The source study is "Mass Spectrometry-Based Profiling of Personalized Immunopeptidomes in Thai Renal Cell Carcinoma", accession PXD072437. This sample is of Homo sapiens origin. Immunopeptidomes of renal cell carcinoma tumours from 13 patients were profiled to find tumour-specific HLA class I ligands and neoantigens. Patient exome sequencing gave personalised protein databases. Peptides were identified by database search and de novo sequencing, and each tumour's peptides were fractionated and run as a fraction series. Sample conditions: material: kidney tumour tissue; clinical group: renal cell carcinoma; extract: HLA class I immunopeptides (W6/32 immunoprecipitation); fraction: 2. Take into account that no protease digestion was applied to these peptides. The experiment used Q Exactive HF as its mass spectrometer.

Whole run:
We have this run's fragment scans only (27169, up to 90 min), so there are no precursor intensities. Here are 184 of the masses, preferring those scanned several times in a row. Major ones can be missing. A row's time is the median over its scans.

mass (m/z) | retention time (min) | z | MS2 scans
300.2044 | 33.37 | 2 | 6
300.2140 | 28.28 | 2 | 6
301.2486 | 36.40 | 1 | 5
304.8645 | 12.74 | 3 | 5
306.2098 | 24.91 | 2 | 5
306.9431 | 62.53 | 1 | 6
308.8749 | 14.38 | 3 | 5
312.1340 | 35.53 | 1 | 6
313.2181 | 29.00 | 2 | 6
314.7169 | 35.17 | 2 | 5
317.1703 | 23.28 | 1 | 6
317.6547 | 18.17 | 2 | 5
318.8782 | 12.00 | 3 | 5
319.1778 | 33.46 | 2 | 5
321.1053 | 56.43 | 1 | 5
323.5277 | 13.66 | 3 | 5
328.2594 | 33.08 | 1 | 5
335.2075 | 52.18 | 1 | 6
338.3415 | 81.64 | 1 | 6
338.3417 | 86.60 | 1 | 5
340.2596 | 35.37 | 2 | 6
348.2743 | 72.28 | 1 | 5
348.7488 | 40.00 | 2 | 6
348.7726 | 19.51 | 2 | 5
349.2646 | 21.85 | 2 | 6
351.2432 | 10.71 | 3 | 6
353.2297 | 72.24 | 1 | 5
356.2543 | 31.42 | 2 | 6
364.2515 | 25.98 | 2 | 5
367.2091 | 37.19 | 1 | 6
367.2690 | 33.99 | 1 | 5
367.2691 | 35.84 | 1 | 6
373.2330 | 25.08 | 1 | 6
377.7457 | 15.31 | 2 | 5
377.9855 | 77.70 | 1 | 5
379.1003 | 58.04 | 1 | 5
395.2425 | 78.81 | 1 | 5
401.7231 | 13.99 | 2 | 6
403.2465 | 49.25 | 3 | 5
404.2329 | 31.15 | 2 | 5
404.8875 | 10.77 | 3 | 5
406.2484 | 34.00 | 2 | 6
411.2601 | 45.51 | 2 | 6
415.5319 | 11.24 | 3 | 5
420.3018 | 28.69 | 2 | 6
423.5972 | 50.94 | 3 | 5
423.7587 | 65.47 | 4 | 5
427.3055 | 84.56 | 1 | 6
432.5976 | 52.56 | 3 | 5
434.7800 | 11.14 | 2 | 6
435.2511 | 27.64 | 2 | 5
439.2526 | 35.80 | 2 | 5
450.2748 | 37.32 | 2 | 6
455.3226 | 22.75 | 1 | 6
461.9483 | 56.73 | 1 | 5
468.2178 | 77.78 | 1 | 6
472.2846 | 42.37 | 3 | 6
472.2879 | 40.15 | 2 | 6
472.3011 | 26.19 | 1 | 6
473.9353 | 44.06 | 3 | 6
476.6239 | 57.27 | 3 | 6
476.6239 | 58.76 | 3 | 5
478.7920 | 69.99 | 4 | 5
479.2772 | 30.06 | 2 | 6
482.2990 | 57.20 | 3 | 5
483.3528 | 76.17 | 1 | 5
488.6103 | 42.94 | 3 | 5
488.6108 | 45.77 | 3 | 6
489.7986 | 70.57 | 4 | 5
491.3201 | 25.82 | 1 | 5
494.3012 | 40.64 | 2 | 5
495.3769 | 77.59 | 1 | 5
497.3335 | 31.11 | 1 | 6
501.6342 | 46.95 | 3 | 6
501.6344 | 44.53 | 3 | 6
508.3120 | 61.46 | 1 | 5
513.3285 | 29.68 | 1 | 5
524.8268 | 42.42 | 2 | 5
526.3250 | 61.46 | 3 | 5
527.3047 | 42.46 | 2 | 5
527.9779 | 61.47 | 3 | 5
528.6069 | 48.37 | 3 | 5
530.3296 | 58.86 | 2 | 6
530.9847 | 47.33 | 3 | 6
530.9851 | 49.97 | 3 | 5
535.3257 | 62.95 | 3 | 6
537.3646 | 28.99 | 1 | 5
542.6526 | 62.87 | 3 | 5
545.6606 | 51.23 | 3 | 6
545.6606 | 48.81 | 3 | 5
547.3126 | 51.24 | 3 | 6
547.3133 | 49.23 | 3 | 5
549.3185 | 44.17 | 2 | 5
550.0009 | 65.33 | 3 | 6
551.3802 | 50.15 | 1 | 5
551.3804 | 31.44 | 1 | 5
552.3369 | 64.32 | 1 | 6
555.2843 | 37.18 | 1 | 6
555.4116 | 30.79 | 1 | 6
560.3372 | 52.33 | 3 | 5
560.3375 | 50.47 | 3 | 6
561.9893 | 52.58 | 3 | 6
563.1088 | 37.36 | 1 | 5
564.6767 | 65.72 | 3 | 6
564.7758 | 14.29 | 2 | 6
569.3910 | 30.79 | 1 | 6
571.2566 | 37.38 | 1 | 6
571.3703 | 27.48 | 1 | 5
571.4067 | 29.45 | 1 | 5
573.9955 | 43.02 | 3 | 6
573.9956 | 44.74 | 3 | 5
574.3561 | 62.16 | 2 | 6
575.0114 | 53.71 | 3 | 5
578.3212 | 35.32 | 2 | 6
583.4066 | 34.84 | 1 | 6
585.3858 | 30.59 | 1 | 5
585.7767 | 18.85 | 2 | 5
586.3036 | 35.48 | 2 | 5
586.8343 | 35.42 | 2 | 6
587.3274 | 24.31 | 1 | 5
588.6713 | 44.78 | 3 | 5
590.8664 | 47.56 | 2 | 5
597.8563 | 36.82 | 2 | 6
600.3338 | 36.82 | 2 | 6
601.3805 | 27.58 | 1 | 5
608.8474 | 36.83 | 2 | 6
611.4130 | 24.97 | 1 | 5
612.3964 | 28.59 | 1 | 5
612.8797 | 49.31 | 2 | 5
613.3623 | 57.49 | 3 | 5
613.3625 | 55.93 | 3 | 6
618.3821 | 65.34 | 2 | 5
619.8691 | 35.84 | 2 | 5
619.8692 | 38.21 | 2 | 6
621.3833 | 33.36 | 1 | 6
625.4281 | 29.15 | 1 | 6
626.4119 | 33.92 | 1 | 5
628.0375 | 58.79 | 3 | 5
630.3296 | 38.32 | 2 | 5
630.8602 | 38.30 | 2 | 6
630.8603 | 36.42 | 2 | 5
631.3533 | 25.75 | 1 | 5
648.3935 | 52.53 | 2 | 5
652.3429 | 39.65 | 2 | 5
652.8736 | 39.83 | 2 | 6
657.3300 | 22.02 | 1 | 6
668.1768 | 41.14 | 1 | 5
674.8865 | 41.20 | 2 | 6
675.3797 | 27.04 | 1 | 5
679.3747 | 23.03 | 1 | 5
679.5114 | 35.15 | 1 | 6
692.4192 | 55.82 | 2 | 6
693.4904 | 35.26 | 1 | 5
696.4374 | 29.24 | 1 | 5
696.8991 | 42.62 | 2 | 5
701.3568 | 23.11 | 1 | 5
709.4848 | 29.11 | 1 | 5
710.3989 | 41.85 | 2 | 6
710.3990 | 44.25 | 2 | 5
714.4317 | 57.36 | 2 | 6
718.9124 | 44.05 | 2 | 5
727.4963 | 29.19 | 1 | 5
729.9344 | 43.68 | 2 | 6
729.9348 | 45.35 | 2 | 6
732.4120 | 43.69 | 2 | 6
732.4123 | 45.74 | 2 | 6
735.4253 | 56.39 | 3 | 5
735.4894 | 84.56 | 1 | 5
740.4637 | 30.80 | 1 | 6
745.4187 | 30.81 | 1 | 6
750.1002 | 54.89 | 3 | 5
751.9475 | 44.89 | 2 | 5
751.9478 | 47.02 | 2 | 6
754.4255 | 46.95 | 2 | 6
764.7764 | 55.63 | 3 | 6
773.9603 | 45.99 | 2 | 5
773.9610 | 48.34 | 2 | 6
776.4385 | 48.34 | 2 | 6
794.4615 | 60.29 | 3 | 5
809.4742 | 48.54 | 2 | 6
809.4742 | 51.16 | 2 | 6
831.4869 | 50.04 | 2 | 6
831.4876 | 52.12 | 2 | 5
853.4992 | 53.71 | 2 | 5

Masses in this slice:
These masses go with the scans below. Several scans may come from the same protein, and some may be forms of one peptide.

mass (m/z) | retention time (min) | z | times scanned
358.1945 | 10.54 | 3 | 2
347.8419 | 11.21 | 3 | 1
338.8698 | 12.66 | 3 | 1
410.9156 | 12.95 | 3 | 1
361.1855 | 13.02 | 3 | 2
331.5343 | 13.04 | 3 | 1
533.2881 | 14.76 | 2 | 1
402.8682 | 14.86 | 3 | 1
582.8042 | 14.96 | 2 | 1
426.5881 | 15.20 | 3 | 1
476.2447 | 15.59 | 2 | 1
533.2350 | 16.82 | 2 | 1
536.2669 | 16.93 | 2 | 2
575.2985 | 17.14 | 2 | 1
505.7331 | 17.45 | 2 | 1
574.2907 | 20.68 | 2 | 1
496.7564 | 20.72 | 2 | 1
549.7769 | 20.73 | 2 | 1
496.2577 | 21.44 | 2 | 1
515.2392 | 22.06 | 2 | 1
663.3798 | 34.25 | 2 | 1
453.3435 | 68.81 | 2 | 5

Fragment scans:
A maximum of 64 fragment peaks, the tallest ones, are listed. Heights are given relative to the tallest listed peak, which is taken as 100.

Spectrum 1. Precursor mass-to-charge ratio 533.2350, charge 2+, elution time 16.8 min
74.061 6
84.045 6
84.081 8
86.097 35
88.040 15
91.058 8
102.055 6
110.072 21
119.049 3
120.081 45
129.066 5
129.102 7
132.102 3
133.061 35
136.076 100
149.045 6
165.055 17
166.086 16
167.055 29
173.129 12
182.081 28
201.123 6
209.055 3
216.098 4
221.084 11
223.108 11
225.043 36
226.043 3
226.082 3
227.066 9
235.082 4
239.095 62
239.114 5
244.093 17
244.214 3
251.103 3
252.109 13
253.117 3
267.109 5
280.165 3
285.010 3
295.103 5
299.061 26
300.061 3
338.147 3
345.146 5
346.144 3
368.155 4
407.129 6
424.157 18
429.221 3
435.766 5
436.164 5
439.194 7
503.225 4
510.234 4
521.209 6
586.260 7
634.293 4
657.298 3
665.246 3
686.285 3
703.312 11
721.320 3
Hits:
#1 NHGDPLSYY (confidence 0.99)
Interpreted peaks:
  86.097 immonium L/I
  88.040 immonium D
  110.072 immonium H
  136.076 immonium Y
  182.081 y1+
  235.082 b2-NH3+
  252.109 b2+
  345.146 y2+
  407.129 b4-NH3+
  424.157 b4+
  521.209 b5+
  634.293 b6+
  703.312 b7-H2O+
  721.320 b7+

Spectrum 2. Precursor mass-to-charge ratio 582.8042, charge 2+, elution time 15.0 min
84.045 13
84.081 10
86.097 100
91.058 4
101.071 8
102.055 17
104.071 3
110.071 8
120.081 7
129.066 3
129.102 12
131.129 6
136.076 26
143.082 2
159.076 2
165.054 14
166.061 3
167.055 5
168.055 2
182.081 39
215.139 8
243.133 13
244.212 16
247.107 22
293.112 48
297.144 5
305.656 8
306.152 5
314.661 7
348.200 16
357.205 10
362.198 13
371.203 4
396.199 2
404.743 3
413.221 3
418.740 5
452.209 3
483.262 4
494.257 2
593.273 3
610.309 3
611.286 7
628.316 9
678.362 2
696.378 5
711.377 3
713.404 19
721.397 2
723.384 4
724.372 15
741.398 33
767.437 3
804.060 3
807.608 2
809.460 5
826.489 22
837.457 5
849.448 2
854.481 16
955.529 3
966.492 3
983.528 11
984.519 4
Hits:
#1 QQRQSLIEY (confidence 0.95)
Interpreted peaks:
  84.045 immonium E-H2O
  86.097 immonium L/I
  101.071 a1+
  102.055 immonium E
  136.076 immonium Y
  182.081 y1+
  215.139 internal IE-CO
  243.133 internal IE
  293.112 y2-H2O+
  305.656 b5-H2O++
  306.152 b5-NH3++
  314.661 b5++
  362.198 b6-H2O++
  371.203 b6++
  396.199 b3-NH3+
  413.221 b3+
  418.740 b7-H2O++
  483.262 b8-H2O++
  610.309 b5-H2O+
  611.286 b5-NH3+
  628.316 b5+
  713.404 a6+
  723.384 b6-H2O+
  724.372 b6-NH3+
  741.398 b6+
  826.489 a7+
  837.457 b7-NH3+
  854.481 b7+
  955.529 a8+
  966.492 b8-NH3+
  983.528 b8+

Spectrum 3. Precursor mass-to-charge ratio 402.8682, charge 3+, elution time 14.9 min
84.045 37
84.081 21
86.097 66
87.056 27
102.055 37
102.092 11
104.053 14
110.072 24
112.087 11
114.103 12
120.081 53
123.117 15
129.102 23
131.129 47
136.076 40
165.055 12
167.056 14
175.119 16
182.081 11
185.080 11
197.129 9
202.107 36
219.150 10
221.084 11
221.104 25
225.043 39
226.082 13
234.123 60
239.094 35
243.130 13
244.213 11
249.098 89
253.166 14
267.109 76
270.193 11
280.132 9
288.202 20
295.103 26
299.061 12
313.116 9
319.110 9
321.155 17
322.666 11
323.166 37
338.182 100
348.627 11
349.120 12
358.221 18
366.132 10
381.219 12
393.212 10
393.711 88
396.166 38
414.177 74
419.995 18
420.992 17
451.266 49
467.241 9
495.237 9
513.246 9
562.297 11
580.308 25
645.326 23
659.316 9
Hits:
#1 EHFVNELRY (confidence 0.99)
Interpreted peaks:
  84.045 immonium E-H2O
  86.097 immonium L/I
  87.056 immonium N
  102.055 a1+
  110.072 immonium H
  112.087 immonium R-NH3
  120.081 immonium F
  136.076 immonium Y
  182.081 y1+
  249.098 b2-H2O+
  267.109 b2+
  270.193 internal LR
  321.155 y2-NH3+
  338.182 y2+
  396.166 b3-H2O+
  414.177 b3+
  451.266 y3+
  495.237 b4-H2O+
  513.246 b4+
  562.297 y4-H2O+
  580.308 y4+

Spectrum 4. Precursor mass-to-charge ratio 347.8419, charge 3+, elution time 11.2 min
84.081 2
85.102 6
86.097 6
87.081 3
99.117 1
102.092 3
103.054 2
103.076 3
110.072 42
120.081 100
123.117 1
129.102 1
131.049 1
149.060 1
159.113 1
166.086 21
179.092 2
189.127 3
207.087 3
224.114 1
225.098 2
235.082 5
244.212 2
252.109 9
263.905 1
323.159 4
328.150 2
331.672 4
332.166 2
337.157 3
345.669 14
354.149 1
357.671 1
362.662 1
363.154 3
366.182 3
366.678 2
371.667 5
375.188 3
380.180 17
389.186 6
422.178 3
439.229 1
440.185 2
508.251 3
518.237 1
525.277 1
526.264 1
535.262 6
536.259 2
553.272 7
Hits:
#1 NHSTLHSVF (confidence 0.99)
Interpreted peaks:
  86.097 immonium L/I
  110.072 immonium H
  120.081 immonium F
  166.086 y1+
  207.087 internal HS-H2O
  224.114 a2+
  225.098 internal HS
  235.082 b2-NH3+
  252.109 b2+
  337.157 b6-NH3++
  345.669 b6++
  380.180 b7-H2O++
  389.186 b7++
  422.178 b4-H2O+
  439.229 internal HSTL
  440.185 b4+
  525.277 a5+
  535.262 b5-H2O+
  553.272 b5+

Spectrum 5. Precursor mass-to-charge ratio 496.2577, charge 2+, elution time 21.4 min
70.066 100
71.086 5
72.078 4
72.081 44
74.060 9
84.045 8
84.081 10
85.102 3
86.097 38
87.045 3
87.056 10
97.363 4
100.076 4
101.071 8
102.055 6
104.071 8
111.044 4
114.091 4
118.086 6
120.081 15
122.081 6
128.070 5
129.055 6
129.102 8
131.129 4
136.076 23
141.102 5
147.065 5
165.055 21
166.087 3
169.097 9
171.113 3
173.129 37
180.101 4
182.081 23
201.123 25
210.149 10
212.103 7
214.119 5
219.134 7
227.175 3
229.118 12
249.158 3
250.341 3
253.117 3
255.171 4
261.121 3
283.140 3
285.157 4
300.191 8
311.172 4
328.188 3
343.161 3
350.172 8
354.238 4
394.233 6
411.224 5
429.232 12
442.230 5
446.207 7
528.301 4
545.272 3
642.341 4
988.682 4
Hits:
#1 SLVEVNPAY (confidence 0.99)
Interpreted peaks:
  70.066 immonium P
  72.081 immonium V
  84.045 immonium E-H2O
  86.097 immonium L/I
  87.056 immonium N
  102.055 immonium E
  136.076 immonium Y
  141.102 internal PA-CO
  169.097 internal PA
  173.129 a2+
  182.081 y1+
  201.123 b2+
  212.103 internal NP
  214.119 internal VN
  229.118 internal VE
  253.117 y2+
  283.140 internal NPA
  300.191 b3+
  311.172 internal VNP
  328.188 internal VEV
  343.161 internal EVN
  350.172 y3+
  411.224 b4-H2O+
  429.232 b4+
  442.230 internal VEVN
  528.301 b5+
  642.341 b6+

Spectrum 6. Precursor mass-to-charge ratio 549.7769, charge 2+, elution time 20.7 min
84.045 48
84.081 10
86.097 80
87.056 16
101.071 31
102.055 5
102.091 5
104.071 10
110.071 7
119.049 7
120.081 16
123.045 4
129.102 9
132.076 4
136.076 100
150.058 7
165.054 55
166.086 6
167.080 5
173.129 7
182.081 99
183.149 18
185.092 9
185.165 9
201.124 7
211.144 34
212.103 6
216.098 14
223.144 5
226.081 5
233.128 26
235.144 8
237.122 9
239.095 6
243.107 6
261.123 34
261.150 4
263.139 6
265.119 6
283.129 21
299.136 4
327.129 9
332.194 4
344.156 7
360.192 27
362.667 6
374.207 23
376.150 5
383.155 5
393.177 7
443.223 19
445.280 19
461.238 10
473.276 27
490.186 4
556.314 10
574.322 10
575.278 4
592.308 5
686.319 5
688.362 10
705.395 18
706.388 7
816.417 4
Hits:
#1 LPYVTNQTY (confidence 0.99)
Interpreted peaks:
  84.045 immonium Q-NH3
  86.097 immonium L/I
  87.056 immonium N
  101.071 immonium Q
  136.076 immonium Y
  173.129 internal VT-CO
  182.081 y1+
  183.149 a2+
  201.124 internal VT
  211.144 b2+
  216.098 internal TN
  233.128 internal PY-CO
  235.144 internal YV-CO
  243.107 internal NQ
  261.123 internal PY
  263.139 internal YV
  265.119 y2-H2O+
  283.129 y2+
  344.156 internal TNQ
  360.192 internal PYV
  374.207 b3+
  393.177 y3-H2O+
  443.223 internal VTNQ
  445.280 a4+
  461.238 internal PYVT
  473.276 b4+
  556.314 b5-H2O+
  574.322 b5+
  575.278 internal PYVTN
  688.362 b6+
  816.417 b7+

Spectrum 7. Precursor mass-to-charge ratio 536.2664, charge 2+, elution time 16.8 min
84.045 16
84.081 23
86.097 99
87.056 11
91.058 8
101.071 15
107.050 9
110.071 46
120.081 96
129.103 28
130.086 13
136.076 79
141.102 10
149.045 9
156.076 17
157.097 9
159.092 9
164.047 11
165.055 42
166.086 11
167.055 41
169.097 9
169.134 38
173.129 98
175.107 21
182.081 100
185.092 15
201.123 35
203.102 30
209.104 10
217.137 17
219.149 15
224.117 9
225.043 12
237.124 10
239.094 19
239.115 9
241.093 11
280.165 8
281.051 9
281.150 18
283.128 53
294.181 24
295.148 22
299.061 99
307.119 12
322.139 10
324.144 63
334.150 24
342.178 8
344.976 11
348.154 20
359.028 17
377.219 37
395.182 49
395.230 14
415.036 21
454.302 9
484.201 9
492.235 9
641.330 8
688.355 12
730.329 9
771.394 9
Hits:
#1 WHAPPVTTY (confidence 0.99)
Interpreted peaks:
  110.071 immonium H
  136.076 immonium Y
  159.092 immonium W
  182.081 y1+
  283.128 y2+
  294.181 internal PPV
  295.148 b5++
  324.144 b2+
  395.182 b3+
  395.230 internal PPVT
  492.235 b4+
  688.355 b6+
  771.394 b7-H2O+

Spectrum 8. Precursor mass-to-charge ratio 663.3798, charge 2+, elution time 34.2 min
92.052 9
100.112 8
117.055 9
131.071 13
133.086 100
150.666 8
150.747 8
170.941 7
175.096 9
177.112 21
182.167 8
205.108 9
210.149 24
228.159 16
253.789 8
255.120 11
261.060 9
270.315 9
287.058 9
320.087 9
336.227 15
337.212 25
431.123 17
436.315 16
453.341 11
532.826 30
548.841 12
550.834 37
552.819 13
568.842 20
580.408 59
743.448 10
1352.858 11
Hits: no reliable match

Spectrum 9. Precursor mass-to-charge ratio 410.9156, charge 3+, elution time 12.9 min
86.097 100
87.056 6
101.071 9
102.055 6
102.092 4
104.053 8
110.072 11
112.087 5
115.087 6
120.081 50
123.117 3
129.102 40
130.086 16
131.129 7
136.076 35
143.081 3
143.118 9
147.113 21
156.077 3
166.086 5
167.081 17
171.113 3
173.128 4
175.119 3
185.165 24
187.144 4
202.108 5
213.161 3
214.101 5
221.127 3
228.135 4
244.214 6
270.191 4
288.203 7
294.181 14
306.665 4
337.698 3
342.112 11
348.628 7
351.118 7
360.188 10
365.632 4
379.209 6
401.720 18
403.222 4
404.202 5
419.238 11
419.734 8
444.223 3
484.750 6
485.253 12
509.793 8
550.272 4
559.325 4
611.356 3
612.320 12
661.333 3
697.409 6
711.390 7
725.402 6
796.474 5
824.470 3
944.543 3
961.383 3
Hits:
#1 LVQRNVNIFK (confidence 0.99)
Interpreted peaks:
  86.097 immonium L/I
  87.056 immonium N
  101.071 immonium Q
  112.087 immonium R-NH3
  120.081 immonium F
  129.102 y1-H2O+
  130.086 y1-NH3+
  147.113 y1+
  185.165 a2+
  213.161 b2+
  294.181 y2+
  509.793 y8++
  559.325 y9++
  611.356 b5+
  796.474 a7+
  824.470 b7+

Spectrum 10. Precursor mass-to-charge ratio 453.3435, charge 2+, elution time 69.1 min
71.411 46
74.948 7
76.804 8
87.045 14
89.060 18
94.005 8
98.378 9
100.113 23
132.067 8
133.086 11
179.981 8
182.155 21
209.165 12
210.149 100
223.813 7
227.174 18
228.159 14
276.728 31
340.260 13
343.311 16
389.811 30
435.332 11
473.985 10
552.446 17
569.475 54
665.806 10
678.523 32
Hits: unassigned

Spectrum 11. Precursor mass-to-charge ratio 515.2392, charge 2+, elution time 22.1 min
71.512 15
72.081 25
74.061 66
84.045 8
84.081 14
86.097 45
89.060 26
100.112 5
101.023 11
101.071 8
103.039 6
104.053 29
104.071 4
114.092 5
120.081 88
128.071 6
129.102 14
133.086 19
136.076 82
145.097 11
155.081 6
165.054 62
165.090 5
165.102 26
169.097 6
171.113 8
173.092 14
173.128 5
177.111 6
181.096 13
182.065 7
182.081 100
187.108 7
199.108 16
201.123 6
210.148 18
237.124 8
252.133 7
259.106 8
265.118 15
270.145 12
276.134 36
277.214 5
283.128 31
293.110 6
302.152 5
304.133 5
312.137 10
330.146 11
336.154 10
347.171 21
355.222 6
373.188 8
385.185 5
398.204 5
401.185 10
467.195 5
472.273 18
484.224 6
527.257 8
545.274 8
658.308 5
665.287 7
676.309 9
Hits:
#1 FQAPTMATY (confidence 0.99)
Interpreted peaks:
  74.061 immonium T
  84.045 immonium Q-NH3
  101.071 immonium Q
  104.053 immonium M
  120.081 immonium F
  136.076 immonium Y
  145.097 internal AT-CO
  155.081 internal AT-H2O
  169.097 internal AP
  171.113 internal PT-CO
  173.092 internal AT
  181.096 internal PT-H2O
  182.081 y1+
  199.108 internal PT
  252.133 internal APT-H2O
  259.106 b2-NH3+
  265.118 y2-H2O+
  270.145 internal APT
  276.134 b2+
  283.128 y2+
  304.133 internal TMA
  330.146 b3-NH3+
  336.154 y3-H2O+
  347.171 b3+
  398.204 internal QAPT
  401.185 internal APTM
  467.195 y4-H2O+
  527.257 b5-H2O+
  545.274 b5+
  676.309 b6+

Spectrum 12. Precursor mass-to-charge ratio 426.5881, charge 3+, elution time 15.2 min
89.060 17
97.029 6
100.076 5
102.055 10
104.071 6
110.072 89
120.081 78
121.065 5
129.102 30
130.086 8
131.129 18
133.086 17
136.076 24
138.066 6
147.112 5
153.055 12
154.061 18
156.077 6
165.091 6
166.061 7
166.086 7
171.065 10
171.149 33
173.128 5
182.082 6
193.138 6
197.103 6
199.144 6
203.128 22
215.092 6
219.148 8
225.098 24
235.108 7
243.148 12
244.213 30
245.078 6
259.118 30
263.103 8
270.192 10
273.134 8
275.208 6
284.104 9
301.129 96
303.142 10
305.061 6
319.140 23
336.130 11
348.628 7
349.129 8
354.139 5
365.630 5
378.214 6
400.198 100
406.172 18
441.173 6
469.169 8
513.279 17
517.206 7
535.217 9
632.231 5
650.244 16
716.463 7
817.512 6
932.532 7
Hits:
#1 VVFDTTLQVKK (confidence 0.99)
Interpreted peaks:
  120.081 immonium F
  129.102 y1-H2O+
  130.086 y1-NH3+
  147.112 y1+
  171.149 a2+
  199.144 b2+
  275.208 y2+
  716.463 y6+
  817.512 y7+
  932.532 y8+

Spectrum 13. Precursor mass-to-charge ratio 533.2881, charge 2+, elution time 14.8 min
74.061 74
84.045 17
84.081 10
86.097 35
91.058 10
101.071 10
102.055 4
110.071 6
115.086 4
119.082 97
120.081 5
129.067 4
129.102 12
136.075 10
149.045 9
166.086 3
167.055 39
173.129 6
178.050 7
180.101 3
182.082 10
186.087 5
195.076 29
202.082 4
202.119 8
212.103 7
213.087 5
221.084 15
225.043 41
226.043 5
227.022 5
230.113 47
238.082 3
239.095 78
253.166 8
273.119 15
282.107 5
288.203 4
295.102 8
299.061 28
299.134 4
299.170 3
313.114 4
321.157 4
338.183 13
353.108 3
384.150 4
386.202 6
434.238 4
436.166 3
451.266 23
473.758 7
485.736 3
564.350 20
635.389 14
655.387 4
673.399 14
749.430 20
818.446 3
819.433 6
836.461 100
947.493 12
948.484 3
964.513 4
Hits:
#1 TQSNAILRY (confidence 0.99)
Interpreted peaks:
  74.061 a1+
  84.045 immonium Q-NH3
  86.097 immonium L/I
  101.071 immonium Q
  136.075 immonium Y
  182.082 y1+
  186.087 internal NA
  202.082 internal SN
  202.119 a2+
  212.103 b2-H2O+
  213.087 b2-NH3+
  230.113 b2+
  273.119 internal SNA
  299.134 b3-H2O+
  299.170 internal NAI
  321.157 y2-NH3+
  338.183 y2+
  386.202 internal SNAI
  434.238 y3-NH3+
  451.266 y3+
  473.758 y8-H2O++
  564.350 y4+
  635.389 y5+
  749.430 y6+
  818.446 y7-H2O+
  819.433 y7-NH3+
  836.461 y7+
  947.493 y8-NH3+
  964.513 y8+

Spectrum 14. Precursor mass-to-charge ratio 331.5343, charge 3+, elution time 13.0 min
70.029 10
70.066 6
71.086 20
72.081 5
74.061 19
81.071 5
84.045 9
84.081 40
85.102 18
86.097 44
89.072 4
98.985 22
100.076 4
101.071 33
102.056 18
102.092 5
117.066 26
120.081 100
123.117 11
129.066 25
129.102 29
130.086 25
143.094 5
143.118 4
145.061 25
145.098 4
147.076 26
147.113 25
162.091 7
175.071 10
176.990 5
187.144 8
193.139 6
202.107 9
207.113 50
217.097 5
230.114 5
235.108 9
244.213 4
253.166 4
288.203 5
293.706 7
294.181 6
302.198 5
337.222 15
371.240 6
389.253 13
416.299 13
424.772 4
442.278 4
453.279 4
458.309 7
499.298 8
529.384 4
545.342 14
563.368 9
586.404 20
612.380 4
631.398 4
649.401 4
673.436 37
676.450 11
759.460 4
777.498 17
Hits:
#1 SGATIRIFK (confidence 0.99)
Interpreted peaks:
  74.061 y1++
  84.081 immonium K-NH3
  86.097 immonium L/I
  117.066 a2+
  120.081 immonium F
  129.102 y1-H2O+
  130.086 y1-NH3+
  145.061 b2+
  147.113 y1+
  230.114 internal GAT
  294.181 y2+
  371.240 internal TIR
  389.253 y6++
  424.772 y7++
  442.278 internal ATIR
  453.279 y8++
  563.368 y4+
  676.450 y5+
  777.498 y6+

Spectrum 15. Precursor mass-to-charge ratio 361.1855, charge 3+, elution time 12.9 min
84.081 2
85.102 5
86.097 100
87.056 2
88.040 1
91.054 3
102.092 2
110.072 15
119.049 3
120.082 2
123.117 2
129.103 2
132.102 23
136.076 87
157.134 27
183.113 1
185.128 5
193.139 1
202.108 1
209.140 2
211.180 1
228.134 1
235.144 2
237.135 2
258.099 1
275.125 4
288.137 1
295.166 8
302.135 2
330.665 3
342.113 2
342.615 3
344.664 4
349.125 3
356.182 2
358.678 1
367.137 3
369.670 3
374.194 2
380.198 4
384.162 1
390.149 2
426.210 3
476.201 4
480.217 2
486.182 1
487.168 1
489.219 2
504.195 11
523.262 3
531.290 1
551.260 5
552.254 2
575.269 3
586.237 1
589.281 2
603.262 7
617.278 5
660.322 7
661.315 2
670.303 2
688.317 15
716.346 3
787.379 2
Hits:
#1 ALNDHHVYL (confidence 0.95)
Interpreted peaks:
  86.097 immonium L/I
  87.056 immonium N
  88.040 immonium D
  110.072 immonium H
  132.102 y1+
  136.076 immonium Y
  157.134 a2+
  185.128 b2+
  209.140 internal HV-CO
  228.134 internal LN
  237.135 internal HV
  275.125 internal HH
  295.166 y2+
  344.664 b6++
  367.137 internal NDH
  374.194 internal HHV
  480.217 internal LNDH
  489.219 internal DHHV
  504.195 internal NDHH
  523.262 a5+
  531.290 y4+
  551.260 b5+
  660.322 a6+
  670.303 b6-H2O+
  688.317 b6+
  787.379 b7+

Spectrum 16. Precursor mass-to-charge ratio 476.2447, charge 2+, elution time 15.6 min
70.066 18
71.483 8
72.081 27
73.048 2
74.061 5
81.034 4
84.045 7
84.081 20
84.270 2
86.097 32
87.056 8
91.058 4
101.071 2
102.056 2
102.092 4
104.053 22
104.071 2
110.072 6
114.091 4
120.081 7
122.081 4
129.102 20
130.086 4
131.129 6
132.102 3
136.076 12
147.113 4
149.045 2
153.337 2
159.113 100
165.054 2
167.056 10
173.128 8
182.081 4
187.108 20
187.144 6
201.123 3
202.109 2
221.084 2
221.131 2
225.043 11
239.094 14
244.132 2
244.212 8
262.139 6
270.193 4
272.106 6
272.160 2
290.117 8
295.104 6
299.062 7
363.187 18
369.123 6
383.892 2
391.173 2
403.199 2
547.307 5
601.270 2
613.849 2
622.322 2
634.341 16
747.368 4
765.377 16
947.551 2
Hits:
#1 SVMSALTDK (confidence 0.99)
Interpreted peaks:
  72.081 immonium V
  74.061 immonium T
  84.081 immonium K-NH3
  86.097 immonium L/I
  104.053 immonium M
  129.102 y1-H2O+
  130.086 y1-NH3+
  147.113 y1+
  159.113 a2+
  187.108 b2+
  244.132 y2-H2O+
  262.139 y2+
  272.106 internal MSA-H2O
  272.160 internal SAL
  290.117 internal MSA
  363.187 y3+
  403.199 internal MSAL
  547.307 y5+
  634.341 y6+
  747.368 y7-H2O+
  765.377 y7+

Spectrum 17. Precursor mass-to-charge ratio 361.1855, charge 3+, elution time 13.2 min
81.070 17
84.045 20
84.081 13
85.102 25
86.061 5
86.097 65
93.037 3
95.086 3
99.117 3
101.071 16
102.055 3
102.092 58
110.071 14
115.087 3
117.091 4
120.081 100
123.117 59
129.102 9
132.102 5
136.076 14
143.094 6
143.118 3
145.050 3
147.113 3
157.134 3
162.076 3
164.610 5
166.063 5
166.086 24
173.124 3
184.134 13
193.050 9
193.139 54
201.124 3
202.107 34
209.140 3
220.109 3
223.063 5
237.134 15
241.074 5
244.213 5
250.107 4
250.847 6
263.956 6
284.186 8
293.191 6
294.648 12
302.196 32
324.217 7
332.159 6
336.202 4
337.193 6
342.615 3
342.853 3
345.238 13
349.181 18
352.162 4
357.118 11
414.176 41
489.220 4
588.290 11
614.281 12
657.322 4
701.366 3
Hits:
#1 VHVHDLQSF (confidence 0.95)
Interpreted peaks:
  84.045 immonium Q-NH3
  86.097 immonium L/I
  101.071 immonium Q
  110.071 immonium H
  120.081 immonium F
  166.086 y1+
  209.140 a2+
  237.134 b2+
  294.648 b5++
  336.202 b3+
  352.162 internal VHD
  489.220 internal HVHD
  588.290 b5+
  701.366 b6+

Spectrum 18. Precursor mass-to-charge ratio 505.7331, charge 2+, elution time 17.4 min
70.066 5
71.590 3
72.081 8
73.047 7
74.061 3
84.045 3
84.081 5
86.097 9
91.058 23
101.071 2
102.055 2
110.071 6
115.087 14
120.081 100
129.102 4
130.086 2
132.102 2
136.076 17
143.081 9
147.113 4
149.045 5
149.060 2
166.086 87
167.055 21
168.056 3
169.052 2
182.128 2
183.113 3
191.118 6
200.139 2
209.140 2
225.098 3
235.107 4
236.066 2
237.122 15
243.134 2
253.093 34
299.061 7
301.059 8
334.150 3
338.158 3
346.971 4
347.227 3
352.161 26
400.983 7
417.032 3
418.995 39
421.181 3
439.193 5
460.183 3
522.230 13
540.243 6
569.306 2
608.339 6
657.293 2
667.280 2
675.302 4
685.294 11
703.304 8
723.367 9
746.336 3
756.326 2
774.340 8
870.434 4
Hits:
#1 DHVSTYAAF (confidence 0.99)
Interpreted peaks:
  72.081 immonium V
  74.061 immonium T
  110.071 immonium H
  115.087 internal AA-CO
  120.081 immonium F
  136.076 immonium Y
  143.081 internal AA
  166.086 y1+
  225.098 a2+
  235.107 internal YA
  237.122 y2+
  253.093 b2+
  334.150 b3-H2O+
  352.161 b3+
  421.181 b4-H2O+
  439.193 b4+
  522.230 b5-H2O+
  540.243 b5+
  685.294 b6-H2O+
  703.304 b6+
  756.326 b7-H2O+
  774.340 b7+

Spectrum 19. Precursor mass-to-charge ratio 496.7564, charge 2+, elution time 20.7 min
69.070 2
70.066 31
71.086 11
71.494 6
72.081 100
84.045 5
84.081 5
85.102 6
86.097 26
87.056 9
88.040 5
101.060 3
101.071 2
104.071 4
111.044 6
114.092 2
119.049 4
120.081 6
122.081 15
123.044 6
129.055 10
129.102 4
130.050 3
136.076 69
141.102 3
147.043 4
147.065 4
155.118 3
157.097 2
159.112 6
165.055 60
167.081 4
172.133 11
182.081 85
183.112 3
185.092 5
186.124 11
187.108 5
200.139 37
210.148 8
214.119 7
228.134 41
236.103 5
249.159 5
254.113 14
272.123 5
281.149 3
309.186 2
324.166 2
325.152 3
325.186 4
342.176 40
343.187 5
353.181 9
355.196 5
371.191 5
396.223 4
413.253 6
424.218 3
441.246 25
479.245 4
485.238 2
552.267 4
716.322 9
Hits:
#1 NINVPSSVY (confidence 0.98)
Interpreted peaks:
  70.066 immonium P
  72.081 immonium V
  86.097 immonium L/I
  87.056 a1+
  136.076 immonium Y
  157.097 internal PS-CO
  159.112 internal SV-CO
  167.081 internal PS-H2O
  182.081 y1+
  185.092 internal PS
  186.124 internal NV-CO
  187.108 internal SV
  200.139 a2+
  214.119 internal NV
  228.134 b2+
  254.113 internal PSS-H2O
  272.123 internal PSS
  281.149 y2+
  324.166 b3-H2O+
  325.152 b3-NH3+
  342.176 b3+
  371.191 internal VPSS
  413.253 a4+
  424.218 b4-NH3+
  441.246 b4+
  552.267 y5+

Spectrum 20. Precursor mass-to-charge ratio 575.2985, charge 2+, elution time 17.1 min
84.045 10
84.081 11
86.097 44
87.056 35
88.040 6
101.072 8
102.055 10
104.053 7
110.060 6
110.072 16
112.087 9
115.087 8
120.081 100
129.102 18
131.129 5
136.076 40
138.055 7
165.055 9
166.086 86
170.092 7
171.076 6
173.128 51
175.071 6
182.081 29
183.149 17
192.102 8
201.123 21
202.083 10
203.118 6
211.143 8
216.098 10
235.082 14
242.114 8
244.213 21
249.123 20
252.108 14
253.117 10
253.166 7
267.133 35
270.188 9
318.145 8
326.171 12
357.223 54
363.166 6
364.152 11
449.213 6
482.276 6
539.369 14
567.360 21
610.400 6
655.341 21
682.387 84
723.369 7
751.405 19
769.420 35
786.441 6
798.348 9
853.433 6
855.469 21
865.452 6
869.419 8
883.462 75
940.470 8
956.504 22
Hits:
#1 SLRPIDSNTF (confidence 0.99)
Interpreted peaks:
  86.097 immonium L/I
  87.056 immonium N
  88.040 immonium D
  112.087 immonium R-NH3
  120.081 immonium F
  166.086 y1+
  173.128 a2+
  183.149 internal PI-CO
  201.123 b2+
  202.083 internal SN
  211.143 internal PI
  216.098 internal NT
  249.123 y2-H2O+
  267.133 y2+
  326.171 internal PID
  357.223 b3+
  363.166 y3-H2O+
  364.152 y3-NH3+
  539.369 a5+
  567.360 b5+
  682.387 b6+
  751.405 b7-H2O+
  769.420 b7+
  855.469 a8+
  865.452 b8-H2O+
  883.462 b8+

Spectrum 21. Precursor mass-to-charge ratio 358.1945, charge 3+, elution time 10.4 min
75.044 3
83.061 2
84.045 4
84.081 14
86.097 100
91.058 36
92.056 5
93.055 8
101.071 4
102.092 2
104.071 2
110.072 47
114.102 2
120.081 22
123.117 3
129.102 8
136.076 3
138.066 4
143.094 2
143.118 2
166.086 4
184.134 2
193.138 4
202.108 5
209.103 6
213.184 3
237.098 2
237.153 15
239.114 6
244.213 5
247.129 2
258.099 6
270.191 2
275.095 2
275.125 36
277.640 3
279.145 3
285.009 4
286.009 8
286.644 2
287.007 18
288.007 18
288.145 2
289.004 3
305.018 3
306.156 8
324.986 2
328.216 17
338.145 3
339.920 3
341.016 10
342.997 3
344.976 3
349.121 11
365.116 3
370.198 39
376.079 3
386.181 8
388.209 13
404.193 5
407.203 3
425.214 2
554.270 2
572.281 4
Hits:
#1 HHLIPAHTF (confidence 0.95)
Interpreted peaks:
  86.097 immonium L/I
  110.072 immonium H
  120.081 immonium F
  138.066 b2++
  166.086 y1+
  209.103 internal AH
  239.114 internal HT
  247.129 a2+
  275.125 b2+
  277.640 y5-H2O++
  286.644 y5++
  306.156 internal PAH
  370.198 b3-H2O+
  386.181 y3-H2O+
  388.209 b3+
  404.193 y3+
  407.203 internal PAHT
  554.270 y5-H2O+
  572.281 y5+

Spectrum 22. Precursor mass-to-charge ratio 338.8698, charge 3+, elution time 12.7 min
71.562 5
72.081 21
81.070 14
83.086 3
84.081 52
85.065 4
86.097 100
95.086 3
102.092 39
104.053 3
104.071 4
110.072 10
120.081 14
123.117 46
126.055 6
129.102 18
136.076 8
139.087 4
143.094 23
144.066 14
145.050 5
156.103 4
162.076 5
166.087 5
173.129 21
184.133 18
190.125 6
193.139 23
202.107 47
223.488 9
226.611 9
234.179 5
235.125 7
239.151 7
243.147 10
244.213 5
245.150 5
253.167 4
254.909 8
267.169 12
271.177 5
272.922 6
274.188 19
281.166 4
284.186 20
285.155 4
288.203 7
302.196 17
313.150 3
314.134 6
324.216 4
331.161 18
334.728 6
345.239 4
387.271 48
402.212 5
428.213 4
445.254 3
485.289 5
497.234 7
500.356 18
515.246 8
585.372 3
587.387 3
Hits:
#1 KSDPSIVRL (confidence 0.99)
Interpreted peaks:
  72.081 immonium V
  84.081 immonium K-NH3
  86.097 immonium L/I
  166.087 b3++
  271.177 y2-NH3+
  288.203 y2+
  313.150 b3-H2O+
  314.134 b3-NH3+
  331.161 b3+
  387.271 y3+
  428.213 b4+
  497.234 b5-H2O+
  500.356 y4+
  515.246 b5+
  587.387 y5+

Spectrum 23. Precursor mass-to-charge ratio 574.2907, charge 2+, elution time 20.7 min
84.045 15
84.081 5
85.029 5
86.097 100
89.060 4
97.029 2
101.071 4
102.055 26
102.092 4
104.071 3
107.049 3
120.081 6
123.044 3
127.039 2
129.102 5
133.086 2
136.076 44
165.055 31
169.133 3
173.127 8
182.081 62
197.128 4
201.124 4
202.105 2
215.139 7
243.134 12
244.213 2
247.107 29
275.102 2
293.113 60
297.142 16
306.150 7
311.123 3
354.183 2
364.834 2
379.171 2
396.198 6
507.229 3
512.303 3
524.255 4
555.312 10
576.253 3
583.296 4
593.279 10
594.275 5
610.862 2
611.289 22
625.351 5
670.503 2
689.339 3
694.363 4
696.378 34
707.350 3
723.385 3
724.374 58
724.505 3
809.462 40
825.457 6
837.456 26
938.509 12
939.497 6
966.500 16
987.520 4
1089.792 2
Relative to scan 2, this peptide measures about 17.03 Da lighter. Shared peaks include that scan's y1+. Moved by the same mass, divided by the ion's charge: that scan's b3+ to 396.198, b5+ to 611.289, b5++ to 306.150, b6+ to 724.374, b7+ to 837.456.
Hits:
#1 (pyro)-QQRQSLIEY (confidence 0.99)
Interpreted peaks:
  84.045 a1+
  86.097 immonium L/I
  101.071 immonium Q
  102.055 immonium E
  136.076 immonium Y
  173.127 internal SL-CO
  182.081 y1+
  201.124 internal SL
  215.139 internal IE-CO
  243.134 internal IE
  293.113 y2-H2O+
  297.142 b5-H2O++
  306.150 b5++
  311.123 y2+
  379.171 b3-NH3+
  396.198 b3+
  507.229 b4-NH3+
  524.255 b4+
  583.296 a5+
  593.279 b5-H2O+
  611.289 b5+
  696.378 a6+
  707.350 b6-NH3+
  724.374 b6+
  809.462 a7+
  837.456 b7+
  938.509 a8+
  966.500 b8+

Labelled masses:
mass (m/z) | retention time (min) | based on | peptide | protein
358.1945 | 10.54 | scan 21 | HHLIPAHTF | EEPD1
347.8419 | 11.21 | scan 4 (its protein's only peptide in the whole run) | NHSTLHSVF | GIGYF2 (rests on one peptide)
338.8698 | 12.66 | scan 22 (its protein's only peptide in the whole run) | KSDPSIVRL | HPCA (or a close relative) (rests on one peptide)
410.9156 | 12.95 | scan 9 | LVQRNVNIFK | LDHA
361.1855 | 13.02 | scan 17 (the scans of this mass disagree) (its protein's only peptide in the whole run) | VHVHDLQSF | ERGIC3 (rests on one peptide)
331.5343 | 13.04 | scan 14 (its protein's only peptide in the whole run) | SGATIRIFK | SPTLC2 (or a close relative) (rests on one peptide)
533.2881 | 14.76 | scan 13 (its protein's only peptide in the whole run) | TQSNAILRY | GSTM3 (or a close relative) (rests on one peptide)
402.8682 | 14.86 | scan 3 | EHFVNELRY | PLAAT3
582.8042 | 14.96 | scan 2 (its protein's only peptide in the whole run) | QQRQSLIEY | IQCB1 (rests on one peptide)
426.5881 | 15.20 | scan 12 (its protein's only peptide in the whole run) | VVFDTTLQVKK | PRKAG2 (rests on one peptide)
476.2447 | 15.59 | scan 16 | SVMSALTDK | PLAAT3
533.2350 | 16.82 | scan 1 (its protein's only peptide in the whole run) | NHGDPLSYY | TTC14 (rests on one peptide)
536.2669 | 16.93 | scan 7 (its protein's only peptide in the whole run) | WHAPPVTTY | ARID5A (rests on one peptide)
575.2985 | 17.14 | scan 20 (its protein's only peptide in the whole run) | SLRPIDSNTF | ETV6 (rests on one peptide)
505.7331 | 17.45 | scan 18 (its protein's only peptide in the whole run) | DHVSTYAAF | HLA-DPA1 (rests on one peptide)
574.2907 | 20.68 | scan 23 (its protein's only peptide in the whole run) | (pyro)-QQRQSLIEY | IQCB1 (rests on one peptide)
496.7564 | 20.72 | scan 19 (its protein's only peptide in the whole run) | NINVPSSVY | CCNY (rests on one peptide)
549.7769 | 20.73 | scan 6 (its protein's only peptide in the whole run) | LPYVTNQTY | ARHGEF5 (rests on one peptide)
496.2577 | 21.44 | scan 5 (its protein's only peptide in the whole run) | SLVEVNPAY | TMEM129 (rests on one peptide)
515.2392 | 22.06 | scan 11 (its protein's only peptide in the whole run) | FQAPTMATY | SUN2 (rests on one peptide)
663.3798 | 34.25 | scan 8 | unknown | -
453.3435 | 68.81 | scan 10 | unknown | -

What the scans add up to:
- Scans 3 and 16: 2 peptides of Phospholipase A and acyltransferase 3 (PLAAT3, P53816). These scans cover residues 49-57 and 114-122 of its 162 residues.